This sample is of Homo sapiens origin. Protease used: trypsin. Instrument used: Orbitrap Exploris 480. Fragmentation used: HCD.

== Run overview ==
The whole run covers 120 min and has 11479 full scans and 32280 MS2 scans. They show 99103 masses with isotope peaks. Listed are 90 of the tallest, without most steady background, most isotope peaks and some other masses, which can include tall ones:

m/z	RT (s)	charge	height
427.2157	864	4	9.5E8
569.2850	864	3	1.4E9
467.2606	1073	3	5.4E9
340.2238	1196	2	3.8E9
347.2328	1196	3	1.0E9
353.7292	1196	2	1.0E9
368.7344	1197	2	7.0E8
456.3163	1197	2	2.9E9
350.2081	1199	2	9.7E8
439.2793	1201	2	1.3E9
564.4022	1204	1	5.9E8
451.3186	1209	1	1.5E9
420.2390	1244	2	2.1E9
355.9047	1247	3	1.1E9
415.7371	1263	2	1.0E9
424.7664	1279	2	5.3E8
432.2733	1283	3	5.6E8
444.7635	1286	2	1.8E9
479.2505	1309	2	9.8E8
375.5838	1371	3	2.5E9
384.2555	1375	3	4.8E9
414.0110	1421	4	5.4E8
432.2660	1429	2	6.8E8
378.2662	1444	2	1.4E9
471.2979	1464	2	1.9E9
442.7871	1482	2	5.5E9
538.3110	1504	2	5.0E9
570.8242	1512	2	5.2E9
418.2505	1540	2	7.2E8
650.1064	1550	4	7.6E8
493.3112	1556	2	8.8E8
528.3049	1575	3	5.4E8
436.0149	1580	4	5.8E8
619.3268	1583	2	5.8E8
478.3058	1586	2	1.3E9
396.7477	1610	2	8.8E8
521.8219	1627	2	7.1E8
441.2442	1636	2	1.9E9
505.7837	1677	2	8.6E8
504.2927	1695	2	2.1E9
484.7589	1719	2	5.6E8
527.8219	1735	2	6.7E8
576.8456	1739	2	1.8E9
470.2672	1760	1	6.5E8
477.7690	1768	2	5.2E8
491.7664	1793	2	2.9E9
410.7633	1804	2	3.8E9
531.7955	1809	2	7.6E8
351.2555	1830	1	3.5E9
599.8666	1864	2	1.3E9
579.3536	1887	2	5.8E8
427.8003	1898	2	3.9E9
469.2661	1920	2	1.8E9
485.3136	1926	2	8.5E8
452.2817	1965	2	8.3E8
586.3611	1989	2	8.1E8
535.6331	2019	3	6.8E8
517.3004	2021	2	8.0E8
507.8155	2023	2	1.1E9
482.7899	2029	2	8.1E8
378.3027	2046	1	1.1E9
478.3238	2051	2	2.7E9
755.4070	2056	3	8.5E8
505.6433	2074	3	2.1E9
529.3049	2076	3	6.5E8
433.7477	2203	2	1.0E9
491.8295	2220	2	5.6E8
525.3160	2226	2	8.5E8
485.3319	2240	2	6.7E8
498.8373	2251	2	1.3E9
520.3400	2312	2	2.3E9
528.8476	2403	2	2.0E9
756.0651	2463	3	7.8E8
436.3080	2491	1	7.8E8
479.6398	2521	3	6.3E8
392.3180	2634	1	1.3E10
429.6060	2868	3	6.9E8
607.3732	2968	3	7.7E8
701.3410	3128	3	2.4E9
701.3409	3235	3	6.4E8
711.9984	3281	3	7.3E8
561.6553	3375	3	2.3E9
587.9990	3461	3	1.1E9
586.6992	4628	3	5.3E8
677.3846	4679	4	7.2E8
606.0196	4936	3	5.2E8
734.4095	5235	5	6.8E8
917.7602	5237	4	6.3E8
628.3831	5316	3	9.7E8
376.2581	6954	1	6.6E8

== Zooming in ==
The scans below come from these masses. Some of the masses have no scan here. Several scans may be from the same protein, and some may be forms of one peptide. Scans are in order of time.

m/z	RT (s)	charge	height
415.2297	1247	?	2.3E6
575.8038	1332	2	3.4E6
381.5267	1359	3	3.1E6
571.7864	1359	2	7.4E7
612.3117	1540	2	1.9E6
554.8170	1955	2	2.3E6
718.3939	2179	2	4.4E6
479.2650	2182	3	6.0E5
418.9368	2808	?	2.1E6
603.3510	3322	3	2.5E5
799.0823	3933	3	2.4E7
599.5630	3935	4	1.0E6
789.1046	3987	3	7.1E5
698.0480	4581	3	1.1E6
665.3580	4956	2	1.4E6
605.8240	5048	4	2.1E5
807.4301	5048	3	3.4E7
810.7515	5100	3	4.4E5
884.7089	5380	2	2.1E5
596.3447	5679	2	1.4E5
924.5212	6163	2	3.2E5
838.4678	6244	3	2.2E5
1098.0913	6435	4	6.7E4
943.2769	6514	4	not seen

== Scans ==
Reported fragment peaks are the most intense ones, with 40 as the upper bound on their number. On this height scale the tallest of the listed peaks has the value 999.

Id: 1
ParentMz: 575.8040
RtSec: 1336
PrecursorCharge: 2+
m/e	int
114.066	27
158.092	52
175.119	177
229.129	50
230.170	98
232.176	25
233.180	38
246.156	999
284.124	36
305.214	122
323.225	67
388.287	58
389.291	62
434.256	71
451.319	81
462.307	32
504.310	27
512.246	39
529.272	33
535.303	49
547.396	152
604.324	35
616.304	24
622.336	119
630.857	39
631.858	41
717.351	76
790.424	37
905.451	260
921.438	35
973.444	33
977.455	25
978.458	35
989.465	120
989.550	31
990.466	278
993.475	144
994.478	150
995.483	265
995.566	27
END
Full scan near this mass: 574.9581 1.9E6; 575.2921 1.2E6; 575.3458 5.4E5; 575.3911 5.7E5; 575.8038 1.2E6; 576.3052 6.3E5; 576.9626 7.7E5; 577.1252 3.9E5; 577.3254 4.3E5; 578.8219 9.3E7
Proposed peptide: (+304.21)-ETSPADAR
Confidence: 99%
Other possibilities: none in contention
Fragment annotation:
| m/z | ion |
|---|---|
| 158.09 | y1-NH3+ |
| 175.12 | y1+ |
| 229.13 | y2-NH3+ |
| 246.16 | y2+ |
| 284.12 | int. PAD |
| 305.21 | tag ion |
| 434.26 | b1+ |
| 512.25 | y5-NH3+ |
| 529.27 | y5+ |
| 535.30 | b2+ |
| 604.32 | b3-H2O+ |
| 616.30 | y6+ |
| 622.34 | b3+ |
| 717.35 | y7+ |
| 790.42 | b5+ |
| 905.45 | b6+ |

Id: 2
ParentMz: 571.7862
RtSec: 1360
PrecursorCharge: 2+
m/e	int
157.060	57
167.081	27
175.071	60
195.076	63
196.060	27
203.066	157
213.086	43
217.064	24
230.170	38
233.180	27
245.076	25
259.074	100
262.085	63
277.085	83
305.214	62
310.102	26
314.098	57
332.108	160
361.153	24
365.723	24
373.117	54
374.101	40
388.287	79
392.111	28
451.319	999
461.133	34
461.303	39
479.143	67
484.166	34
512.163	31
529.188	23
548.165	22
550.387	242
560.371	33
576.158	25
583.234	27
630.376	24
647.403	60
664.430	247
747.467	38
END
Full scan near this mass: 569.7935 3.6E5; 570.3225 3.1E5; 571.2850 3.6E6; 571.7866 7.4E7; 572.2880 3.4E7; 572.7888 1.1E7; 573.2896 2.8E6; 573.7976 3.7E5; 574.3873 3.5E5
Proposed peptide: SDEM(+15.99)NVK(+304.21)
Confidence: 99%
Other possibilities: none in contention
Fragment annotation:
| m/z | ion |
|---|---|
| 175.07 | a2+ |
| 203.07 | b2+ |
| 245.08 | int. DE |
| 259.07 | int. EM(+15.99)-H2O |
| 262.09 | int. M(+15.99)N |
| 277.09 | int. EM(+15.99) |
| 305.21 | tag ion |
| 314.10 | b3-H2O+ |
| 332.11 | b3+ |
| 361.15 | int. M(+15.99)NV |
| 374.10 | int. DEM(+15.99)-H2O |
| 392.11 | int. DEM(+15.99) |
| 451.32 | y1+ |
| 461.13 | b4-H2O+ |
| 479.14 | b4+ |
| 529.19 | b5-CH4SO+ |
| 550.39 | y2+ |
| 576.16 | b5-NH3+ |
| 647.40 | y3-NH3+ |
| 664.43 | y3+ |
| 747.47 | y4-CH4SO+ |

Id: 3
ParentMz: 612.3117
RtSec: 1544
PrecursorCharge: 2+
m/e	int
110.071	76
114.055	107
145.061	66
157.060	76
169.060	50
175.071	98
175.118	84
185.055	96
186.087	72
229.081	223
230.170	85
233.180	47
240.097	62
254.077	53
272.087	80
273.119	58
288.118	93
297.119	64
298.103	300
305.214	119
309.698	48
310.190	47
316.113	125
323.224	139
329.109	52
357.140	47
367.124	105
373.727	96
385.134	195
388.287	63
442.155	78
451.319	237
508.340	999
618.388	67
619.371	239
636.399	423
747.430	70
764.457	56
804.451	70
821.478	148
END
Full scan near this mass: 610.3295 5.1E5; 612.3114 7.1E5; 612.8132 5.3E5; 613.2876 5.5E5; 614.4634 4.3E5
Proposed peptide: (+42.01)-ADSSGQQGK(+304.21)
Confidence: 99%
Other possibilities: none in contention
Fragment annotation:
| m/z | ion |
|---|---|
| 114.06 | b1+ |
| 145.06 | int. SG |
| 157.06 | int. SS-H2O |
| 175.07 | int. SS |
| 186.09 | int. GQ |
| 229.08 | b2+ |
| 273.12 | int. SGQ |
| 288.12 | a3+ |
| 298.10 | b3-H2O+ |
| 305.21 | tag ion |
| 316.11 | b3+ |
| 385.13 | b4-H2O+ |
| 442.16 | b5-H2O+ |
| 451.32 | y1+ |
| 508.34 | y2+ |
| 618.39 | y3-H2O+ |
| 619.37 | y3-NH3+ |
| 636.40 | y3+ |
| 747.43 | y4-NH3+ |
| 764.46 | y4+ |
| 804.45 | y5-NH3+ |
| 821.48 | y5+ |

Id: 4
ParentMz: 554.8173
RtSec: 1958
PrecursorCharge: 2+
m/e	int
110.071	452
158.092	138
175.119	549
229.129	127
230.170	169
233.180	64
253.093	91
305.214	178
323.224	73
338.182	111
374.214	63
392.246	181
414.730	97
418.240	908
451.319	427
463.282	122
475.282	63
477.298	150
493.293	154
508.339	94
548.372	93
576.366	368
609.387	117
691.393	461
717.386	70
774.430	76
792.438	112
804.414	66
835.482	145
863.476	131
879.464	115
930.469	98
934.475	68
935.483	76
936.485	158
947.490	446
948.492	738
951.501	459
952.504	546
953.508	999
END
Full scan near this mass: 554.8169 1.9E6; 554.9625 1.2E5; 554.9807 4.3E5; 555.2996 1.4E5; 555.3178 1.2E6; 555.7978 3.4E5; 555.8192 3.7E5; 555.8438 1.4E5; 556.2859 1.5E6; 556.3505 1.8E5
Proposed peptide: (+304.21)-SALDTAAR
Confidence: 99%
Other possibilities: none in contention
Fragment annotation:
| m/z | ion |
|---|---|
| 158.09 | y1-NH3+ |
| 175.12 | y1+ |
| 229.13 | y2-NH3+ |
| 305.21 | tag ion |
| 392.25 | b1+ |
| 418.24 | y4+ |
| 463.28 | b2+ |
| 548.37 | a3+ |
| 576.37 | b3+ |
| 691.39 | b4+ |
| 717.39 | y7+ |
| 774.43 | b5-H2O+ |
| 792.44 | b5+ |
| 835.48 | a6+ |
| 863.48 | b6+ |

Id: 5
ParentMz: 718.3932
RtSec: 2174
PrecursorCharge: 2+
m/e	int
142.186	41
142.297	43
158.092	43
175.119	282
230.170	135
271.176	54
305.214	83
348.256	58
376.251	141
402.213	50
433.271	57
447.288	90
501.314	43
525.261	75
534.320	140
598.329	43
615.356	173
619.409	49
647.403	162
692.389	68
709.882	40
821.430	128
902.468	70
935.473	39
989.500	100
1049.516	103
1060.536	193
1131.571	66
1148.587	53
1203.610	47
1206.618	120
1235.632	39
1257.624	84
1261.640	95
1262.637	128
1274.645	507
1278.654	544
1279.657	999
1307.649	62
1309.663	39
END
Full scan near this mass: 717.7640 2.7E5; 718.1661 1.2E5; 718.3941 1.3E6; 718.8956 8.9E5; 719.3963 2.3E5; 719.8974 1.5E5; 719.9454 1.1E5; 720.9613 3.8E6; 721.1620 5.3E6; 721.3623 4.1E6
Proposed peptide: (+304.21)-AASGTQ(+0.98)NNVLR
Confidence: 99%
Other possibilities: none in contention
Fragment annotation:
| m/z | ion |
|---|---|
| 158.09 | y1-NH3+ |
| 175.12 | y1+ |
| 271.18 | y2-NH3+ |
| 305.21 | tag ion |
| 348.26 | a1+ |
| 376.25 | b1+ |
| 447.29 | b2+ |
| 501.31 | y4+ |
| 534.32 | b3+ |
| 598.33 | y5-NH3+ |
| 615.36 | y5+ |
| 692.39 | b5+ |
| 709.88 | precursor-NH3++ |
| 821.43 | b6+ |
| 902.47 | y8+ |
| 935.47 | b7+ |
| 989.50 | y9+ |
| 1049.52 | b8+ |
| 1060.54 | y10+ |
| 1148.59 | b9+ |

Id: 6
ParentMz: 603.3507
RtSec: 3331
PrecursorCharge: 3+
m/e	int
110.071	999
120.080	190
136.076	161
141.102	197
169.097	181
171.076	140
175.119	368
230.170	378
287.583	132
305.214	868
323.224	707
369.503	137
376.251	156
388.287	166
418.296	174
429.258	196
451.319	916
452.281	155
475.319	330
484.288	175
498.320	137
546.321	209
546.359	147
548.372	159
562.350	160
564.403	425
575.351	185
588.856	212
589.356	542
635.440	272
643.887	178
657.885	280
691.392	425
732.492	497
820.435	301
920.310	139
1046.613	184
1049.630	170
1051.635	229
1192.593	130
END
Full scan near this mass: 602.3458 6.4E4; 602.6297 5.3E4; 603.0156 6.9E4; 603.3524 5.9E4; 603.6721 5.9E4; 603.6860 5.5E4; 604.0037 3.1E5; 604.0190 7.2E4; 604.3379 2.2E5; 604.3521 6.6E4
Proposed peptide: (+304.21)-AVSEEQQPALK(+304.21)
Confidence: 99%
Other possibilities: none in contention
Fragment annotation:
| m/z | ion |
|---|---|
| 305.21 | tag ion |
| 376.25 | b1+ |
| 451.32 | y1+ |
| 475.32 | b2+ |
| 562.35 | b3+ |
| 564.40 | y2+ |
| 635.44 | y3+ |
| 691.39 | b4+ |
| 732.49 | y4+ |
| 820.44 | b5+ |

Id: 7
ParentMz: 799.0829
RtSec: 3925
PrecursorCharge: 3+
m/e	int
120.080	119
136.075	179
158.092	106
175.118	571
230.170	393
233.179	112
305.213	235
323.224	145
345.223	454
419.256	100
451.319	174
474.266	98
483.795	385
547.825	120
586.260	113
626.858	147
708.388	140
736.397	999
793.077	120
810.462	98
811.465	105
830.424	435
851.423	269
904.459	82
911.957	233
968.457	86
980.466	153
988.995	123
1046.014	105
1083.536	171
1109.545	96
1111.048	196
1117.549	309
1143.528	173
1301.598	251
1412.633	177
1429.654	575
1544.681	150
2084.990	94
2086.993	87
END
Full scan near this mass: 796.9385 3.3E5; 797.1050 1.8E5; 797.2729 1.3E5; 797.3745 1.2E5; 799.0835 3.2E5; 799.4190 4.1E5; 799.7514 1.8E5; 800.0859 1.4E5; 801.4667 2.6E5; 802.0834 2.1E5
Proposed peptide: (+304.21)-NK(+304.21)DQGTYEDYVEGLR
Confidence: 99%
Other possibilities: none in contention
Fragment annotation:
| m/z | ion |
|---|---|
| 136.08 | immonium Y |
| 158.09 | y1-NH3+ |
| 175.12 | y1+ |
| 305.21 | tag ion |
| 345.22 | y3+ |
| 419.26 | b1+ |
| 474.27 | y4+ |
| 483.80 | b3++ |
| 547.83 | b4++ |
| 626.86 | b6++ |
| 708.39 | b7++ |
| 736.40 | y6+ |
| 793.08 | precursor-H2O+++ |
| 830.42 | b9++ |
| 851.42 | y7+ |
| 911.96 | b10++ |
| 980.47 | y8+ |
| 989.00 | y14++ |
| 1046.01 | b13-NH3++ |
| 1143.53 | y9+ |
| 1301.60 | y11+ |
| 1412.63 | y12-NH3+ |
| 1429.65 | y12+ |
| 1544.68 | y13+ |

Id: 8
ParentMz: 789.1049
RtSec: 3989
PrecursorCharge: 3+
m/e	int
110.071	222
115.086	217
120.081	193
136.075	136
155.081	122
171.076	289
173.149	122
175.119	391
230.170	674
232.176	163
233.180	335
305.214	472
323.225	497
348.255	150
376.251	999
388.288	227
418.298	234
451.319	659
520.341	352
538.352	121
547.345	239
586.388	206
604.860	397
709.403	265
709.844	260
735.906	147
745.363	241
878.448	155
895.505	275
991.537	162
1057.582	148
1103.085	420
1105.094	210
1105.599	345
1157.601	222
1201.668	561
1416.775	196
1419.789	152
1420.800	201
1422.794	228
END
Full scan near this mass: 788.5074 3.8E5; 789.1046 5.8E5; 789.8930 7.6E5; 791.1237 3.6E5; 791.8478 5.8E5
Proposed peptide: (+304.21)-LK(+304.21)QN(+0.98)DFN(+0.98)SVEEK(+304.21)
Confidence: 65%
Other possibilities: (+304.21)-LK(+304.21)Q(+0.98)NDFN(+0.98)SVEEK(+304.21) (35%)
Fragment annotation, taking the likeliest candidate:
| m/z | ion |
|---|---|
| 120.08 | immonium F |
| 305.21 | tag ion |
| 418.30 | b1+ |
| 451.32 | y1+ |
| 547.35 | b4++ |
| 604.86 | b5++ |
| 709.40 | y3+ |
| 735.91 | b7++ |
| 895.51 | y5+ |
| 1157.60 | y7+ |

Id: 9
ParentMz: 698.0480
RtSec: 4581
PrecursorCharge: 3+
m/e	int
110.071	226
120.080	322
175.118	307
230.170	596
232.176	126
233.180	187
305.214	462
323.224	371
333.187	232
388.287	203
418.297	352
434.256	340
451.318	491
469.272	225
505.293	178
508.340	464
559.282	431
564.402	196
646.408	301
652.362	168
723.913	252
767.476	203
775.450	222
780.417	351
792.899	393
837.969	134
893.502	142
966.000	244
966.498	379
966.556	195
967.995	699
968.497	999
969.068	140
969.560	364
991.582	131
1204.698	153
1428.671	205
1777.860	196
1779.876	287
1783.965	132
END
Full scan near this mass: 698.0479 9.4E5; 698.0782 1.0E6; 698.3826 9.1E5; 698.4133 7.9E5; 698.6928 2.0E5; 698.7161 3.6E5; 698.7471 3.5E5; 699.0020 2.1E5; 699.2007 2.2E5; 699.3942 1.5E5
Proposed peptide: (+304.21)-EAFQLFDRTGDGK(+304.21)
Confidence: 99%
Other possibilities: none in contention
Fragment annotation:
| m/z | ion |
|---|---|
| 120.08 | immonium F |
| 305.21 | tag ion |
| 434.26 | b1+ |
| 451.32 | y1+ |
| 469.27 | y6++ |
| 505.29 | b2+ |
| 508.34 | y2+ |
| 652.36 | b3+ |
| 780.42 | b4+ |
| 792.90 | b11++ |
| 893.50 | b5+ |
Probable second peptide in the scan: (+304.21)-IIDELNVK(+304.21)PEGTR (3+, m/z 698.08): y1+ 175.12, y3+ 333.19, y5+ 559.28, b3+ 646.41, b4+ 775.45, y6+ 991.58, y8+ 1204.70

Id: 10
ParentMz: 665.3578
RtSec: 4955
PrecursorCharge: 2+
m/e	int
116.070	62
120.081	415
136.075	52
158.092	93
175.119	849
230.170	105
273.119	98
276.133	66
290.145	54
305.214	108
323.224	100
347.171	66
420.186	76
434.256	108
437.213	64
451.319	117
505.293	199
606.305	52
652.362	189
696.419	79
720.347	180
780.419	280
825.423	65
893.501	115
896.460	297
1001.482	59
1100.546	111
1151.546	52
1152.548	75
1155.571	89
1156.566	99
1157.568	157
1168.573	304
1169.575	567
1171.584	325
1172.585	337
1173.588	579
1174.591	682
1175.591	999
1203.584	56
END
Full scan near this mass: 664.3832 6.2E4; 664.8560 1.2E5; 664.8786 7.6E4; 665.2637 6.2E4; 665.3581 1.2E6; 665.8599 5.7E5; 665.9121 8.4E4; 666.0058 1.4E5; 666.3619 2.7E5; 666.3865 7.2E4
Compared with scan 9, this peptide measures about 762.42 Da lighter. Shared peaks include scan 9's b1+, b2+, b3+, b4+ and b5+.
Proposed peptide: (+304.21)-EAFQLFDR
Confidence: 99%
Other possibilities: none in contention
Fragment annotation:
| m/z | ion |
|---|---|
| 120.08 | immonium F |
| 158.09 | y1-NH3+ |
| 175.12 | y1+ |
| 273.12 | y2-NH3+ |
| 290.15 | y2+ |
| 305.21 | tag ion |
| 347.17 | int. AFQ |
| 420.19 | y3-NH3+ |
| 434.26 | b1+ |
| 437.21 | y3+ |
| 505.29 | b2+ |
| 652.36 | b3+ |
| 780.42 | b4+ |
| 825.42 | y6+ |
| 893.50 | b5+ |
| 896.46 | y7+ |

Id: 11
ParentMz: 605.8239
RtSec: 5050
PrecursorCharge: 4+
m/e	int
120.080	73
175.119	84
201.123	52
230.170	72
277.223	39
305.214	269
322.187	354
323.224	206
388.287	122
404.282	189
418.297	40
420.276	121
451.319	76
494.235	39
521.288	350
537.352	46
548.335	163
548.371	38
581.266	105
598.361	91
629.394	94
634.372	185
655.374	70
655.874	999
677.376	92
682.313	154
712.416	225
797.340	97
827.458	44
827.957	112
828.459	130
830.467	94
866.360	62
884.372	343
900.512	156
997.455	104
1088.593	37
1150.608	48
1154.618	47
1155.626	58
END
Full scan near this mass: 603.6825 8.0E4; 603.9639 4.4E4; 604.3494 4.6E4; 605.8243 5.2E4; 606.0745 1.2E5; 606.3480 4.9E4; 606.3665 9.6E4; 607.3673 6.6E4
Proposed peptide: (+304.21)-TDLEK(+304.21)DIISDTSGDFR
Confidence: 99%
Other possibilities: none in contention
Fragment annotation:
| m/z | ion |
|---|---|
| 120.08 | immonium F |
| 175.12 | y1+ |
| 201.12 | int. IS |
| 305.21 | tag ion |
| 322.19 | y2+ |
| 494.24 | y4+ |
| 521.29 | b2+ |
| 548.34 | int. K(+304.21)D |
| 581.27 | y5+ |
| 598.36 | b5++ |
| 634.37 | b3+ |
| 655.87 | b6++ |
| 677.38 | int. EK(+304.21)D |
| 682.31 | y6+ |
| 712.42 | b7++ |
| 797.34 | y7+ |
| 866.36 | y8-H2O+ |
| 884.37 | y8+ |
| 997.46 | y9+ |

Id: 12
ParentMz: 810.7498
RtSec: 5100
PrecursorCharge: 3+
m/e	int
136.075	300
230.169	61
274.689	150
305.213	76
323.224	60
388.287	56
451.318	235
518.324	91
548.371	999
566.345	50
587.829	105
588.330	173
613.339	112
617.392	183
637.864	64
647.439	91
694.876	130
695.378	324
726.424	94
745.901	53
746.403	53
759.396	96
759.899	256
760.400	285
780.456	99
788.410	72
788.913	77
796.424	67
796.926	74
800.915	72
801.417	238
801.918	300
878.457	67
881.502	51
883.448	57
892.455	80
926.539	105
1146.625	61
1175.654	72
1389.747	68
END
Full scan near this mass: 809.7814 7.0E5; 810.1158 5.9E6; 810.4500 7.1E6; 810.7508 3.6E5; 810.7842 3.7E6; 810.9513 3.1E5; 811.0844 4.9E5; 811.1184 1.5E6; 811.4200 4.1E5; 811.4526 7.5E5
Proposed peptide: (+304.21)-NVVYTC(+57.02)NEGYSLIGNPVAR
Confidence: 90%
Other possibilities: none in contention
Fragment annotation:
| m/z | ion |
|---|---|
| 136.08 | immonium Y |
| 305.21 | tag ion |
| 518.32 | b2+ |
| 613.34 | y6+ |
| 617.39 | b3+ |
| 726.42 | y7+ |
| 780.46 | b4+ |
| 881.50 | b5+ |
| 926.54 | y9+ |
| 1146.63 | y11+ |

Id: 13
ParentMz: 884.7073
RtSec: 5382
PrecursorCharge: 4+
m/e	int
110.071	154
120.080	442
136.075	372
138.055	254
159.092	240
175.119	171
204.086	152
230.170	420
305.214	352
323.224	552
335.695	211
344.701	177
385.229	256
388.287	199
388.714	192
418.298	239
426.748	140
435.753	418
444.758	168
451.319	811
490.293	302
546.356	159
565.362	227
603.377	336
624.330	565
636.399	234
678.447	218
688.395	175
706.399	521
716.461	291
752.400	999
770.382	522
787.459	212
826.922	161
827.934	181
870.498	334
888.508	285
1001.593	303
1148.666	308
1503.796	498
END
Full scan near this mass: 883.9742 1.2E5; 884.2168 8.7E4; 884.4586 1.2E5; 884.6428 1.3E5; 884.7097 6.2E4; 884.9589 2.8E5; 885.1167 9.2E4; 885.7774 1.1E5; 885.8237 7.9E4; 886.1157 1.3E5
Proposed peptide: (+304.21)-RAEDGSVIDYELIDQDARDLYDAGVK(+304.21) isolated at M+1
Confidence: 90%
Other possibilities: none in contention
Fragment annotation:
| m/z | ion |
|---|---|
| 136.08 | immonium Y |
| 305.21 | tag ion |
| 388.71 | b4++ |
| 451.32 | y1+ |
| 624.33 | b9++ |
| 678.45 | y4+ |
| 706.40 | y10++ |
| 770.38 | b11++ |
| 826.92 | b12++ |
| 827.93 | y12++ |

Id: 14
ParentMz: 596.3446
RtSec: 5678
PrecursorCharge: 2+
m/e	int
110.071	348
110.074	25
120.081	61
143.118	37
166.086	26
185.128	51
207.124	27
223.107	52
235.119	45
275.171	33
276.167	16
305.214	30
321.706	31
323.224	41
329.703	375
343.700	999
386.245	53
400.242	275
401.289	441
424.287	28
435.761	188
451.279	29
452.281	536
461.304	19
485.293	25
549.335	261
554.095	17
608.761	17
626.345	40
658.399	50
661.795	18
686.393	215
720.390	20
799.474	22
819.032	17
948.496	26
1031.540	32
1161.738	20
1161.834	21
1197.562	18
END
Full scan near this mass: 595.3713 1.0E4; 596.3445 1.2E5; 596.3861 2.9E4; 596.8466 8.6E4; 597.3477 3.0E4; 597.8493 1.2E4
Proposed peptide: (+304.21)-FPHLAVGF
Confidence: 99%
Other possibilities: none in contention
Fragment annotation:
| m/z | ion |
|---|---|
| 110.07 | immonium H |
| 120.08 | immonium F |
| 166.09 | y1+ |
| 185.13 | int. LA |
| 207.12 | int. PH-CO |
| 223.11 | y2+ |
| 235.12 | int. PH |
| 305.21 | tag ion |
| 400.24 | b4++ |
| 424.29 | a1+ |
| 435.76 | b5++ |
| 452.28 | b1+ |
| 485.29 | b6++ |
| 549.34 | b2+ |
| 658.40 | a3+ |
| 686.39 | b3+ |
| 799.47 | b4+ |

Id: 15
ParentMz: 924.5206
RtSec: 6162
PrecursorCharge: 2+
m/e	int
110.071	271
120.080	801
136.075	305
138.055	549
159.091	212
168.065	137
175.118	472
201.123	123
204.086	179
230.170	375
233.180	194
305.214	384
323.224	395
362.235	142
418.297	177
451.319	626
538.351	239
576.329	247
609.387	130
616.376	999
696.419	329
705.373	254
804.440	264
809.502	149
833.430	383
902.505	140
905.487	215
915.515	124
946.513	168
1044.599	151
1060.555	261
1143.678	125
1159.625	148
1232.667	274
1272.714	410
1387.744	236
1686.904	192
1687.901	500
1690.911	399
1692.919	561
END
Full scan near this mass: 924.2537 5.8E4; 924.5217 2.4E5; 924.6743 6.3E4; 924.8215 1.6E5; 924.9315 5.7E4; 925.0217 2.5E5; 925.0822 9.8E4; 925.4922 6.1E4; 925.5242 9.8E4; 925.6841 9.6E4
Proposed peptide: (+304.21)-GVDEVTIVN(+0.98)ILTNR
Confidence: 99%
Other possibilities: none in contention
Fragment annotation:
| m/z | ion |
|---|---|
| 175.12 | y1+ |
| 305.21 | tag ion |
| 362.24 | b1+ |
| 576.33 | b3+ |
| 616.38 | y5+ |
| 705.37 | b4+ |
| 804.44 | b5+ |
| 905.49 | b6+ |
| 915.52 | precursor-H2O++ |
| 1044.60 | y9+ |
| 1143.68 | y10+ |
| 1232.67 | b9+ |
| 1272.71 | y11+ |
| 1387.74 | y12+ |

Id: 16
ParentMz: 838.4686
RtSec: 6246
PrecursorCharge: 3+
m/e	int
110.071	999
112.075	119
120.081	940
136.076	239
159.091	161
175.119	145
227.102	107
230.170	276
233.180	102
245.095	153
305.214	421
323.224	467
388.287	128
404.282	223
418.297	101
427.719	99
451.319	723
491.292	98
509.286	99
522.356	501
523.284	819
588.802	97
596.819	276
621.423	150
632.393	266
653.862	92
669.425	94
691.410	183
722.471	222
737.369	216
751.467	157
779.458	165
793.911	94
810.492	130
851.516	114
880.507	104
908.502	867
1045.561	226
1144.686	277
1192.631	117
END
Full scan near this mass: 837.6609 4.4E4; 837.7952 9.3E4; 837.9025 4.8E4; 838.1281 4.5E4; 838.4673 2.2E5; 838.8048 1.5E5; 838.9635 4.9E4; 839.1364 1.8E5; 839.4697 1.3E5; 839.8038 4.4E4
Proposed peptide: (+304.21)-VLDFEHFLPM(+15.99)LQ(+0.98)TVAK(+304.21)
Confidence: 90%
Other possibilities: (+304.21)-VLDFEHFLP(+15.99)MLQ(+0.98)TVAK(+304.21) (10%)
Fragment annotation, taking the likeliest candidate:
| m/z | ion |
|---|---|
| 110.07 | immonium H |
| 120.08 | immonium F |
| 245.10 | int. PM(+15.99) |
| 305.21 | tag ion |
| 404.28 | b1+ |
| 451.32 | y1+ |
| 522.36 | y2+ |
| 523.28 | b6++ |
| 596.82 | b7++ |
| 621.42 | y3+ |
| 632.39 | b3+ |
| 722.47 | y4+ |
| 751.47 | a4+ |
| 779.46 | b4+ |
| 851.52 | y5+ |
| 880.51 | a5+ |
| 908.50 | b5+ |
| 1045.56 | b6+ |
| 1144.69 | y8-CH4SO+ |
| 1192.63 | b7+ |

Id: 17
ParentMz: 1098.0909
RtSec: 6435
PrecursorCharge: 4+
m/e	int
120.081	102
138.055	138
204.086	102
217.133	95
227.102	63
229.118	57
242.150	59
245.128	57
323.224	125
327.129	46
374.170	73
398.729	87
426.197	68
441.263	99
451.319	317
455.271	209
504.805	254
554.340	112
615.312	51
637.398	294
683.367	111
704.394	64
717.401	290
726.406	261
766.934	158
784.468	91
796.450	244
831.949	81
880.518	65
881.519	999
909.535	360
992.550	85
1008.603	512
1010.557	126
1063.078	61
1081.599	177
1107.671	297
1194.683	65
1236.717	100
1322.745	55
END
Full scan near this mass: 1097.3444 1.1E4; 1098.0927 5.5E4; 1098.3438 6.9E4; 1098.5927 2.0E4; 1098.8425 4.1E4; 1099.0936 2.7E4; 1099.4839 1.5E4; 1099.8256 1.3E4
Proposed peptide: (+304.21)-SYQLLVVENTVEVAQFINNNPEFLQLAEPFWK(+304.21) isolated at M+1
Confidence: 85%
Other possibilities: none in contention
Fragment annotation:
| m/z | ion |
|---|---|
| 120.08 | immonium F |
| 217.13 | int. PF-CO |
| 227.10 | int. PE |
| 229.12 | int. VE |
| 242.15 | int. QL |
| 245.13 | int. PF |
| 374.17 | int. PEF |
| 441.26 | y4++ |
| 451.32 | y1+ |
| 615.31 | int. PEFLQ |
| 637.40 | y2+ |
| 683.37 | b3+ |
| 784.47 | y3+ |
| 796.45 | b4+ |
| 881.52 | y4+ |
| 909.54 | b5+ |
| 992.55 | y5-H2O+ |
| 1008.60 | b6+ |
| 1010.56 | y5+ |
| 1081.60 | y6+ |
| 1107.67 | b7+ |
| 1194.68 | y7+ |
| 1236.72 | b8+ |
| 1322.75 | y8+ |

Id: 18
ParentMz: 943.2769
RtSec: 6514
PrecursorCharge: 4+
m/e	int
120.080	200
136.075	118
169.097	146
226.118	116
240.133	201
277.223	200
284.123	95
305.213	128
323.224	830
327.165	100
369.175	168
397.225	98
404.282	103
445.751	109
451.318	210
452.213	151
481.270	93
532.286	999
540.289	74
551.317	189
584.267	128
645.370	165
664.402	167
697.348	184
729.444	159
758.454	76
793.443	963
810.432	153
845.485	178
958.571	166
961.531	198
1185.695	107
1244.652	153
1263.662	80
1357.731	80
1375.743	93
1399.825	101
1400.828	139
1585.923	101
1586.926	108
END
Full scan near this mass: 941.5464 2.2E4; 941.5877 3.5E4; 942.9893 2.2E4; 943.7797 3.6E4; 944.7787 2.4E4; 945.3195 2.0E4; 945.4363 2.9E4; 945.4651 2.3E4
Proposed peptide: (+304.21)-VM(+15.99)LEPAAETIPQTQEIISVTLQVLSLLPPYR
Confidence: 90%
Other possibilities: none in contention
Fragment annotation:
| m/z | ion |
|---|---|
| 136.08 | immonium Y |
| 169.10 | int. PA |
| 226.12 | int. PQ |
| 240.13 | int. PAA |
| 305.21 | tag ion |
| 327.17 | int. PQT |
| 369.18 | int. EPAA |
| 404.28 | b1+ |
| 532.29 | y4+ |
| 551.32 | b2+ |
| 584.27 | int. PQTQE |
| 645.37 | y5+ |
| 664.40 | b3+ |
| 697.35 | int. PQTQEI |
| 729.44 | b4-CH4SO+ |
| 758.45 | y6+ |
| 793.44 | b4+ |
| 845.49 | y7+ |
| 958.57 | y8+ |
| 961.53 | b6+ |
| 1185.70 | y10+ |
| 1244.65 | b9-H2O+ |
| 1357.73 | b10-H2O+ |
| 1375.74 | b10+ |
| 1399.83 | y12+ |
| 1400.83 | y12+ isotope |
| 1585.92 | y14+ |
| 1586.93 | y14+ isotope |

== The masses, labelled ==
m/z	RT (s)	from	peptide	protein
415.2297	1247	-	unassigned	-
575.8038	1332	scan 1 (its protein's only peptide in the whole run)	(+304.21)-ETSPADAR	ARHGEF1 (rests on one peptide)
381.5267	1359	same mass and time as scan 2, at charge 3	SDEM(+15.99)NVK(+304.21)	MYL6
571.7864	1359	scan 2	SDEM(+15.99)NVK(+304.21)	MYL6
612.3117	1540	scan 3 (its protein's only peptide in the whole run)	(+42.01)-ADSSGQQGK(+304.21)	CARS1 (rests on one peptide)
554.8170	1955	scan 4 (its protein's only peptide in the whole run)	(+304.21)-SALDTAAR	FAM3C (rests on one peptide)
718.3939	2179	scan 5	(+304.21)-AASGTQ(+0.98)NNVLR	C7
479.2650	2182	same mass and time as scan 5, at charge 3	(+304.21)-AASGTQ(+0.98)NNVLR	C7
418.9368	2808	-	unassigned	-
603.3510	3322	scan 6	(+304.21)-AVSEEQQPALK(+304.21)	ABCF1
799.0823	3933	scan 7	(+304.21)-NK(+304.21)DQGTYEDYVEGLR	MYL6
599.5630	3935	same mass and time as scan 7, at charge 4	(+304.21)-NK(+304.21)DQGTYEDYVEGLR	MYL6
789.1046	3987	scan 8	(+304.21)-LK(+304.21)QN(+0.98)DFN(+0.98)SVEEK(+304.21) (site uncertain)	C7
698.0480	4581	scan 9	(+304.21)-EAFQLFDRTGDGK(+304.21)	MYL6
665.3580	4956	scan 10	(+304.21)-EAFQLFDR	MYL6
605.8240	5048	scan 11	(+304.21)-TDLEK(+304.21)DIISDTSGDFR	ANXA2 (or a close relative)
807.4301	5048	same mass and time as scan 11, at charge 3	(+304.21)-TDLEK(+304.21)DIISDTSGDFR	ANXA2 (or a close relative)
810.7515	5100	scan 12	(+304.21)-NVVYTC(+57.02)NEGYSLIGNPVAR	C7
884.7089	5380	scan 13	(+304.21)-RAEDGSVIDYELIDQDARDLYDAGVK(+304.21) isolated at M+1	ANXA2
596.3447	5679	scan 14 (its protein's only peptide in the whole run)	(+304.21)-FPHLAVGF	RHD (or a close relative) (rests on one peptide)
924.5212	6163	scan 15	(+304.21)-GVDEVTIVN(+0.98)ILTNR	ANXA2
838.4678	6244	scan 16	(+304.21)-VLDFEHFLPM(+15.99)LQ(+0.98)TVAK(+304.21) (site uncertain)	MYL6
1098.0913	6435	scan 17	(+304.21)-SYQLLVVENTVEVAQFINNNPEFLQLAEPFWK(+304.21) isolated at M+1	C7
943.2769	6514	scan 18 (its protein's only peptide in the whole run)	(+304.21)-VM(+15.99)LEPAAETIPQTQEIISVTLQVLSLLPPYR	TCN2 (rests on one peptide)

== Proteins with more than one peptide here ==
- Scans 2, 7, 9, 10 and 16: 5 peptides of Myosin light polypeptide 6 (MYL6, P60660). These scans cover residues 14-26 and 57-94 of its 151 residues.
- Scans 5, 8, 12 and 17: 4 peptides of Complement component C7 (C7, P10643). These scans cover residues 247-278, 324-335, 362-372 and 594-612 of its 843 residues.
- Scans 11, 13 and 15: 3 peptides of Annexin A2 (ANXA2, P07355). These scans cover residues 50-63, 153-168 and 179-204 of its 339 residues. 1 of the peptides could also come from a close relative.